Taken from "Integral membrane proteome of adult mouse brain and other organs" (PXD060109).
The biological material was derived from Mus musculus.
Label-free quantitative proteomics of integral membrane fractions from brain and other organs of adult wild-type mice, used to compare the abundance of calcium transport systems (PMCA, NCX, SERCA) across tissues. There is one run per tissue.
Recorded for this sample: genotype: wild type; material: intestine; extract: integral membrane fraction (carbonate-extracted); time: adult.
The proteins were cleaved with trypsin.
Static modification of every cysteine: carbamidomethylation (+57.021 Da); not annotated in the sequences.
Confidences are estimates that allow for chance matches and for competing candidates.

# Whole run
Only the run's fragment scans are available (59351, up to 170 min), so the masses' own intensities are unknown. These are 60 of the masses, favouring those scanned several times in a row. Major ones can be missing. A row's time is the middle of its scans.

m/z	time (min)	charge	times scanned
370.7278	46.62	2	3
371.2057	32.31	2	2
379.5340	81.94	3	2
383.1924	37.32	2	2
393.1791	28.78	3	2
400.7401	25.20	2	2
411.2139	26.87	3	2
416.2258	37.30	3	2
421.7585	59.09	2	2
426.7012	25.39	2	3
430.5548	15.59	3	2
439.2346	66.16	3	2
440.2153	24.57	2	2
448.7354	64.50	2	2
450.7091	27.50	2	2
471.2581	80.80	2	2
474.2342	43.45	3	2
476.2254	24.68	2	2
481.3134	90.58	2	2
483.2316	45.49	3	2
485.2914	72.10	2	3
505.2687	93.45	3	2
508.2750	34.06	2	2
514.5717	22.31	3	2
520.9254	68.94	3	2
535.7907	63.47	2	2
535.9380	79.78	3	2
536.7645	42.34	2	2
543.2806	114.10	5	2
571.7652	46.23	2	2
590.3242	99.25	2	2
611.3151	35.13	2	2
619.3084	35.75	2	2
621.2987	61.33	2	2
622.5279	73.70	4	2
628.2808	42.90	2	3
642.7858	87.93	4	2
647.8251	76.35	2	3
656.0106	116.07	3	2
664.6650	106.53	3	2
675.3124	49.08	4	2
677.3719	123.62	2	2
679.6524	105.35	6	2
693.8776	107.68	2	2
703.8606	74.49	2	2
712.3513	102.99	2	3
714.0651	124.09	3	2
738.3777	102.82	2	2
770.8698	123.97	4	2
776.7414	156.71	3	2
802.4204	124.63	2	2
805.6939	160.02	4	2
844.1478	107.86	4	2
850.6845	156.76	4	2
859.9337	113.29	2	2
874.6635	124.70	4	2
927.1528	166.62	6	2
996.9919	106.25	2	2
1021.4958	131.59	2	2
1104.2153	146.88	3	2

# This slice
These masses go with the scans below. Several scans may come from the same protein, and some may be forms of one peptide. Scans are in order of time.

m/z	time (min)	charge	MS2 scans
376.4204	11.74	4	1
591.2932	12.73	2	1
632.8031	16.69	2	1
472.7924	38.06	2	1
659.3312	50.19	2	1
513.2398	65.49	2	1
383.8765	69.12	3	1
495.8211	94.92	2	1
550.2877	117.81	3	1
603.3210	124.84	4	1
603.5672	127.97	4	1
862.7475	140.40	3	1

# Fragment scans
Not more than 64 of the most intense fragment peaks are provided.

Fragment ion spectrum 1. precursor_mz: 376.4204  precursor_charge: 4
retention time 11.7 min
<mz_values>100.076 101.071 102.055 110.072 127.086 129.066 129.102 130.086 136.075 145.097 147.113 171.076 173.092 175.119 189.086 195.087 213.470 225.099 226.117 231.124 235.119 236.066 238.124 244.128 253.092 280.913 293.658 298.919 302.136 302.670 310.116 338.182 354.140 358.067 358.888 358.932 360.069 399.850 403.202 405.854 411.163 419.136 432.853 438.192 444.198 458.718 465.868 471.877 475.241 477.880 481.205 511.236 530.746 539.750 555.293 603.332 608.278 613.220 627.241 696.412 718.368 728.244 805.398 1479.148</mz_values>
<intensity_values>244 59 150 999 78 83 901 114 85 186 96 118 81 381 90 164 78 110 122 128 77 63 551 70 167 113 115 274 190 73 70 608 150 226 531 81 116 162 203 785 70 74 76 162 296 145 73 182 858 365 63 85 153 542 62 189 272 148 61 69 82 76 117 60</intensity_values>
Hits:
  ATDHGSESDKHYR	very high
Protein: Dynamin-like GTPase OPA1, mitochondrial (Opa1, P58281)
Marked peaks: [(102.06, "Imm-E"), (110.07, "Imm-H"), (136.08, "Imm-Y"), (145.10, "a(2)"), (173.09, "b(2)"), (175.12, "y(1)"), (195.09, "int. HG"), (225.10, "int. DH-CO"), (238.12, "y(3)^2"), (244.13, "int. DK"), (253.09, "int. DH"), (293.66, "y(4)-NH3^2"), (310.12, "int. DHG"), (338.18, "y(2)"), (354.14, "int. TDH"), (403.20, "y(6)^2"), (405.85, "y(10)^3"), (411.16, "int. TDHG"), (444.20, "y(11)^3"), (458.72, "y(7)-H2O^2"), (475.24, "y(3)"), (477.88, "y(12)^3"), (511.24, "y(8)^2"), (530.75, "y(9)-H2O^2"), (539.75, "y(9)^2"), (603.33, "y(4)"), (608.28, "y(10)^2"), (718.37, "y(5)"), (805.40, "y(6)")]

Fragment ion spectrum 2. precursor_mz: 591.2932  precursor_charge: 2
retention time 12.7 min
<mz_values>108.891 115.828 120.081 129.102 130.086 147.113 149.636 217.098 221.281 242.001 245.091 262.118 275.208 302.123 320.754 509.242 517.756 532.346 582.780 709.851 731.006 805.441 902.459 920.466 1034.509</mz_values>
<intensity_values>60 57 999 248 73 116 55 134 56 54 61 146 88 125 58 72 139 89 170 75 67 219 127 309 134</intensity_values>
Hits:
  FNDGTDEKKK	very high
Protein: ATP synthase F(1) complex subunit alpha, mitochondrial (Atp5f1a, Q03265)
Marked peaks: [(120.08, "Imm-F"), (129.10, "y(1)-H2O"), (130.09, "y(1)-NH3"), (147.11, "y(1)"), (245.09, "b(2)-NH3"), (262.12, "b(2)"), (275.21, "y(2)"), (517.76, "y(9)^2"), (532.35, "y(4)"), (582.78, "parent-NH3^2"), (805.44, "y(7)"), (902.46, "y(8)-H2O"), (920.47, "y(8)"), (1034.51, "y(9)")]

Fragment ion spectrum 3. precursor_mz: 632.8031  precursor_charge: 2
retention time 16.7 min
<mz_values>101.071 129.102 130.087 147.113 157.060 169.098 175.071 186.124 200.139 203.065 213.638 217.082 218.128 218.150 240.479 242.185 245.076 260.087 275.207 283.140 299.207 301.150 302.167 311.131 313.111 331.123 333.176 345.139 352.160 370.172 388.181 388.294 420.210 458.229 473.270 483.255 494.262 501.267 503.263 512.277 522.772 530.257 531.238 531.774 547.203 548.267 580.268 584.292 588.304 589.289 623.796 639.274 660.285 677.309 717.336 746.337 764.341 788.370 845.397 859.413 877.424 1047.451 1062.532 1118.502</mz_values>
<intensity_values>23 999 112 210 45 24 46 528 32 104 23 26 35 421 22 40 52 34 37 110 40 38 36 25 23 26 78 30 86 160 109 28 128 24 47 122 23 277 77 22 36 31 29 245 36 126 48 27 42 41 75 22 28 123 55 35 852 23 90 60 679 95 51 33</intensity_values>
Hits:
  SDGKISEQSDAK	very high
Protein: ATP synthase F(1) complex subunit alpha, mitochondrial (Atp5f1a, Q03265)
Marked peaks: [(101.07, "Imm-Q"), (129.10, "y(1)-H2O"), (130.09, "y(1)-NH3"), (147.11, "y(1)"), (175.07, "a(2)"), (186.12, "int. GK"), (200.14, "y(2)-H2O"), (203.07, "b(2)"), (217.08, "int. SE"), (218.15, "y(2)"), (242.19, "int. KI"), (260.09, "b(3)"), (299.21, "int. GKI"), (301.15, "int. DGK"), (313.11, "int. QSD-H2O"), (331.12, "int. QSD"), (333.18, "y(3)"), (345.14, "int. SEQ"), (370.17, "b(4)-H2O"), (388.18, "b(4)"), (420.21, "y(4)"), (473.27, "a(5)"), (483.26, "b(5)-H2O"), (494.26, "y(9)-H2O^2"), (501.27, "b(5)"), (503.26, "y(9)^2"), (522.77, "y(10)-H2O^2"), (530.26, "y(5)-H2O"), (531.24, "y(5)-NH3"), (531.77, "y(10)^2"), (548.27, "y(5)"), (588.30, "b(6)"), (589.29, "y(11)^2"), (623.80, "parent-H2O^2"), (660.29, "y(6)-NH3"), (677.31, "y(6)"), (717.34, "b(7)"), (746.34, "y(7)-H2O"), (764.34, "y(7)"), (845.40, "b(8)"), (859.41, "y(8)-H2O"), (877.42, "y(8)"), (1047.45, "b(10)"), (1062.53, "y(10)"), (1118.50, "b(11)")]

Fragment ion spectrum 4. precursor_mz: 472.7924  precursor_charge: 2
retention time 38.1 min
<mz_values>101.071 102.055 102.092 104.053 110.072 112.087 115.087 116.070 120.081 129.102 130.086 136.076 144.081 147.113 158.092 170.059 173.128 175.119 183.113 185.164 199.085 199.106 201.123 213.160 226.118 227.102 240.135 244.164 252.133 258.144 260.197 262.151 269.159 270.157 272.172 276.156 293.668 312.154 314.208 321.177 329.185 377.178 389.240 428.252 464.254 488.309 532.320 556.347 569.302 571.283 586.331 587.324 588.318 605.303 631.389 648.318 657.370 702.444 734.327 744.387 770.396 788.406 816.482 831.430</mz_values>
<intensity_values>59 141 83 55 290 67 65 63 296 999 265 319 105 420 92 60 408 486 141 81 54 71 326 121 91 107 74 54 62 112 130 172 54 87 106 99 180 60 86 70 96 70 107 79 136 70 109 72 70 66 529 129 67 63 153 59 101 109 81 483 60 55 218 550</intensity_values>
Hits:
  KNTLVLEK	very high
Protein: Protein mono-ADP-ribosyltransferase PARP14 (Parp14, Q2EMV9)
Marked peaks: [(102.06, "Imm-E"), (129.10, "y(1)-H2O"), (130.09, "y(1)-NH3"), (147.11, "y(1)"), (226.12, "b(2)-NH3"), (258.14, "y(2)-H2O"), (276.16, "y(2)"), (389.24, "y(3)"), (488.31, "y(4)"), (556.35, "b(5)"), (702.44, "y(6)"), (816.48, "y(7)")]

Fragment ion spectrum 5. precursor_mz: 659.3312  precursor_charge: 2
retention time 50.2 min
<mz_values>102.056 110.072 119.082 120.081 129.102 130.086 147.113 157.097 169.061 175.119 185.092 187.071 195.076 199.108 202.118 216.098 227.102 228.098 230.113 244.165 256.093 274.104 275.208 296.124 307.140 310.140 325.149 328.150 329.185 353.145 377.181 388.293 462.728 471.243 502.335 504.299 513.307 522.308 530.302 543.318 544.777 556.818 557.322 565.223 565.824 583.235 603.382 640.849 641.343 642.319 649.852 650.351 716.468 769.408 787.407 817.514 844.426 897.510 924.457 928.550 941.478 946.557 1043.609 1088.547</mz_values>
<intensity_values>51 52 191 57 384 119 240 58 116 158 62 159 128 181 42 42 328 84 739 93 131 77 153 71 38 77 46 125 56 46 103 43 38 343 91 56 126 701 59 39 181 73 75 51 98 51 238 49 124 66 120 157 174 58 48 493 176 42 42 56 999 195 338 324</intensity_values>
Hits:
  TQFPGQEQQVR	very high
Protein: Transmembrane and ubiquitin-like domain-containing protein 1 (Tmub1, Q9JMG3)
Marked peaks: [(102.06, "Imm-E"), (120.08, "Imm-F"), (175.12, "y(1)"), (202.12, "a(2)"), (230.11, "b(2)"), (377.18, "b(3)"), (462.73, "y(8)-NH3^2"), (471.24, "y(8)^2"), (530.30, "y(4)"), (544.78, "y(9)^2"), (642.32, "y(5)-NH3"), (787.41, "y(6)"), (844.43, "y(7)"), (924.46, "y(8)-NH3"), (941.48, "y(8)"), (1088.55, "y(9)")]
Probably mixed in: EGSPETLTNLKK, charge 2, m/z 658.86; its peaks: y(1) 147.11, b(2) 187.07, b(3) 274.10, y(2) 275.21, y(3) 388.29, y(4) 502.34, y(5) 603.38, y(6) 716.47, y(7) 817.51, y(8) 946.56, y(9) 1043.61

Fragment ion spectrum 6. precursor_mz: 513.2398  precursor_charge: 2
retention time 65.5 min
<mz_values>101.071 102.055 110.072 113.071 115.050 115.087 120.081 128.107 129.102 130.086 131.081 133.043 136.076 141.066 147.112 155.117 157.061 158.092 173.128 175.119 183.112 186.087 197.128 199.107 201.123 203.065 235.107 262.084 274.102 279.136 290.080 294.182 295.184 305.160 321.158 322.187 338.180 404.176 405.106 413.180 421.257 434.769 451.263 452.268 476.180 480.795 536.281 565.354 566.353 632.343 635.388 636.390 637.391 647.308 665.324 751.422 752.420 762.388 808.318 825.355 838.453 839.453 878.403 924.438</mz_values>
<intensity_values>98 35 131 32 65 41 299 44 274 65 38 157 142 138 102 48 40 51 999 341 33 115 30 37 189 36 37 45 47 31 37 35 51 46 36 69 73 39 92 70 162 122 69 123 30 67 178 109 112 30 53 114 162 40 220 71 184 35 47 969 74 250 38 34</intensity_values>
Hits:
  TVCEDVFR	very high
Protein: Macrophage-expressed gene 1 protein (Mpeg1, A1L314)
Marked peaks: [(102.06, "Imm-E"), (120.08, "Imm-F"), (133.04, "Imm-C(cam)"), (158.09, "y(1)-NH3"), (173.13, "a(2)"), (175.12, "y(1)"), (183.11, "b(2)-H2O"), (201.12, "b(2)"), (262.08, "int. CE-CO"), (290.08, "int. CE"), (305.16, "y(2)-NH3"), (322.19, "y(2)"), (404.18, "y(6)-H2O^2"), (405.11, "int. CED"), (413.18, "y(6)^2"), (421.26, "y(3)"), (536.28, "y(4)"), (647.31, "y(5)-H2O"), (665.32, "y(5)"), (808.32, "y(6)-NH3"), (825.36, "y(6)")]

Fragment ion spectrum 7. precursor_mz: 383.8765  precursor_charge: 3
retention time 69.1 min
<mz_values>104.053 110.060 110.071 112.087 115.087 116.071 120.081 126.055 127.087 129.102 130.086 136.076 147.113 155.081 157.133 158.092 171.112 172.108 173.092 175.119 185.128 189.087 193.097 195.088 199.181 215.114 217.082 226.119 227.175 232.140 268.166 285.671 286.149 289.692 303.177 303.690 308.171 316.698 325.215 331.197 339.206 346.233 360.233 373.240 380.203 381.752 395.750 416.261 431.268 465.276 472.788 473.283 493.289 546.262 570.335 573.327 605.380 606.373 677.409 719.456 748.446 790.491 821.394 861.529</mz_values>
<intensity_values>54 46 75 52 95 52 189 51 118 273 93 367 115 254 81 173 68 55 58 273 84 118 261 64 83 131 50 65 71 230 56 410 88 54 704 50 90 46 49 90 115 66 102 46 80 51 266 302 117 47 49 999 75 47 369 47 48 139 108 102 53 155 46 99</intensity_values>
Hits:
  GYLDKLEPSK	high
Protein: ATP synthase F(1) complex subunit alpha, mitochondrial (Atp5f1a, Q03265)
Marked peaks: [(129.10, "y(1)-H2O"), (130.09, "y(1)-NH3"), (136.08, "Imm-Y"), (147.11, "y(1)"), (193.10, "a(2)"), (331.20, "y(3)"), (465.28, "y(8)^2"), (573.33, "y(5)")]
Probably mixed in: GKGHLLLAATPGLAGR, charge 4, m/z 383.73; its peaks: y(1) 175.12, y(2) 232.14, y(3) 303.18, b(4) 380.20, y(4) 416.26, y(5) 473.28, b(5) 493.29, y(6) 570.34, b(6) 606.37, b(7) 719.46, b(8) 790.49, b(9) 861.53

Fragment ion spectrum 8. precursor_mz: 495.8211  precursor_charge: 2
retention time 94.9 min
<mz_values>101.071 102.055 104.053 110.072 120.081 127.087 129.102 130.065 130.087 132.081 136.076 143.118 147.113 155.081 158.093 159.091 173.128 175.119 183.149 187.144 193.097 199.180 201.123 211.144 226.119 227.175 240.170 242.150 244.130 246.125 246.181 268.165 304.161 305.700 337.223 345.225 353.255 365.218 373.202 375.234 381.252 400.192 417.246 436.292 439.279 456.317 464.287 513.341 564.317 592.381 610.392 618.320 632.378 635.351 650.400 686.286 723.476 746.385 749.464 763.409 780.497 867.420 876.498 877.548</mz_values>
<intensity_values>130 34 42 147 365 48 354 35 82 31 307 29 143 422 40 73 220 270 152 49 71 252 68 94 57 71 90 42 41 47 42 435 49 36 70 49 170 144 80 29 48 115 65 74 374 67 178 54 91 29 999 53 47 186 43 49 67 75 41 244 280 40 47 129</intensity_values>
Hits:
  LPGLPGPLVK	very high
Protein: Macrophage-expressed gene 1 protein (Mpeg1, A1L314)
Marked peaks: [(129.10, "y(1)-H2O"), (130.09, "y(1)-NH3"), (147.11, "y(1)"), (183.15, "a(2)"), (211.14, "b(2)"), (240.17, "a(3)"), (246.18, "y(2)"), (268.17, "b(3)"), (305.70, "y(6)^2"), (353.26, "a(4)"), (365.22, "int. PGLP"), (381.25, "b(4)"), (439.28, "y(9)^2"), (456.32, "y(4)"), (464.29, "int. PGPLV"), (513.34, "y(5)"), (610.39, "y(6)"), (632.38, "b(7)"), (723.48, "y(7)"), (780.50, "y(8)"), (877.55, "y(9)")]

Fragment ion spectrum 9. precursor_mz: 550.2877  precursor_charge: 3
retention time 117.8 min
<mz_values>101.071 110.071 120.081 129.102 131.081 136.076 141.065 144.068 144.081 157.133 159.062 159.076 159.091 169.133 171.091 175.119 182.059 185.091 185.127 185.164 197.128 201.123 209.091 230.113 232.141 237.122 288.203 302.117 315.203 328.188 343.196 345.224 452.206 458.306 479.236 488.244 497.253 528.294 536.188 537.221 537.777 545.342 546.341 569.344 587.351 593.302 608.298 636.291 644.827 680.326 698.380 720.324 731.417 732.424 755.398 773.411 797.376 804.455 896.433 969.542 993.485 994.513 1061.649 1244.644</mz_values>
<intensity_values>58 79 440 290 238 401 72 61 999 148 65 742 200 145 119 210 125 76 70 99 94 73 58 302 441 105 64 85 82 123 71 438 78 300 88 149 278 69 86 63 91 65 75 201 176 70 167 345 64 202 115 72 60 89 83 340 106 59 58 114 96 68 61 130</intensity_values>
Hits:
  TGAIVDVPVGEELLGR with an aluminium ion in place of three protons (+23.958 Da) (unlocalised)	high
Protein: ATP synthase F(1) complex subunit alpha, mitochondrial (Atp5f1a, Q03265)
Marked peaks: [(131.08, "a(2)"), (141.07, "b(2)-H2O"), (159.08, "b(2)"), (175.12, "y(1)"), (230.11, "b(3)"), (232.14, "y(2)"), (315.20, "a(4)"), (328.19, "int. IVD"), (343.20, "b(4)"), (345.22, "y(3)"), (458.31, "y(4)"), (488.24, "y(9)-H2O^2"), (497.25, "y(9)^2"), (536.19, "int. PVGE(+23.96)E"), (537.78, "y(10)-H2O^2"), (569.34, "y(5)-H2O"), (587.35, "y(5)"), (644.83, "y(12)-H2O^2"), (797.38, "y(7)"), (896.43, "y(8)"), (993.49, "y(9)")]

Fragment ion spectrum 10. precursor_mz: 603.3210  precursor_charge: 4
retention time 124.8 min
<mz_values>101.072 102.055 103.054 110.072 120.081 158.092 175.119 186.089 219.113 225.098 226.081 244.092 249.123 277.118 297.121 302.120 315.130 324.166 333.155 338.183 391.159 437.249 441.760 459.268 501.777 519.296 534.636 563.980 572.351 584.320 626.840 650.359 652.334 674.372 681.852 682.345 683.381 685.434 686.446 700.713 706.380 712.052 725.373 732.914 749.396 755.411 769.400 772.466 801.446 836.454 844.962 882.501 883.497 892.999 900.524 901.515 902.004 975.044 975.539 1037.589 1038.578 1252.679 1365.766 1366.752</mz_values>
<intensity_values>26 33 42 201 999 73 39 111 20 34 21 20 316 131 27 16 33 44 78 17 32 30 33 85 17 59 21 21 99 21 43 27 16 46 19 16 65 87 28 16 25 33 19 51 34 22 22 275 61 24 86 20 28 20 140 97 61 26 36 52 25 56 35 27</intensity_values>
Hits:
  FENAFLSHVISQHQSLLGNIR	very high
Protein: ATP synthase F(1) complex subunit alpha, mitochondrial (Atp5f1a, Q03265)
Marked peaks: [(101.07, "Imm-Q"), (102.06, "Imm-E"), (110.07, "Imm-H"), (120.08, "Imm-F"), (158.09, "y(1)-NH3"), (175.12, "y(1)"), (186.09, "int. NA"), (219.11, "int. AF"), (225.10, "int. SH"), (226.08, "int. EN-H2O"), (244.09, "int. EN"), (249.12, "a(2)"), (277.12, "b(2)"), (297.12, "int. ENA-H2O"), (315.13, "int. ENA"), (324.17, "int. SHV"), (333.16, "int. NAF"), (338.18, "int. LSH"), (391.16, "b(3)"), (437.25, "int. LSHV"), (441.76, "y(8)-H2O^2"), (459.27, "y(4)"), (519.30, "y(9)^2"), (534.64, "y(14)^3"), (572.35, "y(5)"), (626.84, "y(11)^2"), (650.36, "y(17)^3"), (674.37, "y(12)-H2O^2"), (683.38, "y(12)^2"), (685.43, "y(6)"), (712.05, "y(19)^3"), (732.91, "y(13)^2"), (772.47, "y(7)"), (801.45, "y(14)^2"), (836.45, "y(15)-NH3^2"), (844.96, "y(15)^2"), (883.50, "y(8)-NH3"), (893.00, "y(16)-NH3^2"), (900.52, "y(8)"), (901.52, "y(16)^2"), (975.04, "y(17)^2"), (975.54, "y(17)^2 iso1"), (1037.59, "y(9)"), (1252.68, "y(11)"), (1365.77, "y(12)")]

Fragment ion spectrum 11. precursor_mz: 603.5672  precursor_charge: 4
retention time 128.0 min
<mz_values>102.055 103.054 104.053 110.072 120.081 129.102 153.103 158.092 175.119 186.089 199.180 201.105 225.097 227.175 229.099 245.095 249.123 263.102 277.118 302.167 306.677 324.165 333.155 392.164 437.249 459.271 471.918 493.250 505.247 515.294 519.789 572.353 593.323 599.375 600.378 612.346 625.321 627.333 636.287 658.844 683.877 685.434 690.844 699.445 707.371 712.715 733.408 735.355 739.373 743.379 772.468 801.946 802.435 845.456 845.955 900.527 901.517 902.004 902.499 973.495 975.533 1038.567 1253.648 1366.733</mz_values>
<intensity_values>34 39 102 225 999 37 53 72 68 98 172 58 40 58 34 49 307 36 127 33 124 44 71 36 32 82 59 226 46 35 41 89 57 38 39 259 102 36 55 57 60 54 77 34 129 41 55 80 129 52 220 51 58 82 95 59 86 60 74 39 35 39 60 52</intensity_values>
Compared with scan 10, this peptide measures about 0.98 Da heavier. Shared peaks include scan 10's b(2), y(1), y(4), y(5), y(6) and y(7). Moved by the same mass, divided by the ion's charge: scan 10's y(8) to 901.52, y(9) to 1038.57, y(9)^2 to 519.79, y(11) to 1253.65, y(11)^2 to 627.33.
Hits:
  FENAFLSHVISQHQ(+0.98)SLLGNIR	high
Protein: ATP synthase F(1) complex subunit alpha, mitochondrial (Atp5f1a, Q03265)
Marked peaks: [(102.06, "Imm-E"), (110.07, "Imm-H"), (120.08, "Imm-F"), (158.09, "y(1)-NH3"), (175.12, "y(1)"), (186.09, "int. NA"), (199.18, "int. LL-CO"), (225.10, "int. SH"), (227.18, "int. LL"), (249.12, "a(2)"), (277.12, "b(2)"), (324.17, "int. SHV"), (333.16, "int. NAF"), (437.25, "int. LSHV"), (459.27, "y(4)"), (519.79, "y(9)^2"), (572.35, "y(5)"), (627.33, "y(11)^2"), (683.88, "y(12)^2"), (685.43, "y(6)"), (733.41, "y(13)^2"), (772.47, "y(7)"), (801.95, "y(14)^2"), (845.46, "y(15)^2"), (845.96, "y(15)^2 iso1"), (901.52, "y(8)"), (902.00, "y(16)^2"), (902.50, "y(16)^2 iso1"), (975.53, "y(17)^2"), (1038.57, "y(9)"), (1253.65, "y(11)"), (1366.73, "y(12)")]

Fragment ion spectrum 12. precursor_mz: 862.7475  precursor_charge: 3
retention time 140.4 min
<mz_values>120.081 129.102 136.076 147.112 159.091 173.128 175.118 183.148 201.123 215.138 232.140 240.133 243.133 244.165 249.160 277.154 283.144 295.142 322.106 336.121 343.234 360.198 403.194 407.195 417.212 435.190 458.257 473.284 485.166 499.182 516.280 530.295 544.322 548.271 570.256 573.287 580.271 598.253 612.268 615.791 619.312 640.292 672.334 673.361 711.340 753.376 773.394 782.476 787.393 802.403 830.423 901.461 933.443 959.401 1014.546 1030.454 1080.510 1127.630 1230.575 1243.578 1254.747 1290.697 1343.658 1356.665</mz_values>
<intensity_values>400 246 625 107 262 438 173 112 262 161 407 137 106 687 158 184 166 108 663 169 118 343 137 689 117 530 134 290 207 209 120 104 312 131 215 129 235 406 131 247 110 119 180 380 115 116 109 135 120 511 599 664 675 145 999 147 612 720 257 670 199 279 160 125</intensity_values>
Hits:
  SISDKQQWDAAIYFMEEALQGR	very high
Protein: Dynamin-like GTPase OPA1, mitochondrial (Opa1, P58281)
Marked peaks: [(120.08, "Imm-F"), (136.08, "Imm-Y"), (159.09, "Imm-W"), (173.13, "a(2)"), (175.12, "y(1)"), (201.12, "b(2)"), (232.14, "y(2)"), (249.16, "int. IY-CO"), (277.15, "int. IY"), (360.20, "y(3)"), (473.28, "y(4)"), (544.32, "y(5)"), (580.27, "b(10)^2"), (615.79, "b(11)^2"), (672.33, "b(12)^2"), (673.36, "y(6)"), (787.39, "b(7)"), (802.40, "y(7)"), (933.44, "y(8)"), (1080.51, "y(9)"), (1230.58, "b(11)"), (1243.58, "y(10)"), (1343.66, "b(12)"), (1356.67, "y(11)")]

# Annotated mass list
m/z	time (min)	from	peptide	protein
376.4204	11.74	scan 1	ATDHGSESDKHYR	Opa1
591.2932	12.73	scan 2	FNDGTDEKKK	Atp5f1a
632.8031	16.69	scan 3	SDGKISEQSDAK	Atp5f1a
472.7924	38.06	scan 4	KNTLVLEK	Parp14
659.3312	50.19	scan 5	TQFPGQEQQVR	Tmub1
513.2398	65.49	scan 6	TVCEDVFR	Mpeg1
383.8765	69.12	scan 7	GYLDKLEPSK	Atp5f1a
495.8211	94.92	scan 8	LPGLPGPLVK	Mpeg1
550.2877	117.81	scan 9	TGAIVDVPVGEELLGR, carrying an aluminium ion in place of three protons (+23.958 Da) at an undetermined site	Atp5f1a
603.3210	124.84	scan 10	FENAFLSHVISQHQSLLGNIR	Atp5f1a
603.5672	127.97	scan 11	FENAFLSHVISQHQ(+0.98)SLLGNIR	Atp5f1a
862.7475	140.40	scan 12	SISDKQQWDAAIYFMEEALQGR	Opa1

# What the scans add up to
- Scans 1 and 12: 2 peptides of Dynamin-like GTPase OPA1, mitochondrial (Opa1, P58281). These scans cover residues 195-207 and 734-755 of its 960 residues.
- Scans 2, 3, 7, 9, 10 and 11: 5 peptides of ATP synthase F(1) complex subunit alpha, mitochondrial (Atp5f1a, Q03265). These scans cover residues 134-149, 232-241, 494-503 and 507-539 of its 553 residues.
- Scans 6 and 8: 2 peptides of Macrophage-expressed gene 1 protein (Mpeg1, A1L314). These scans cover residues 319-328 and 444-451 of its 713 residues.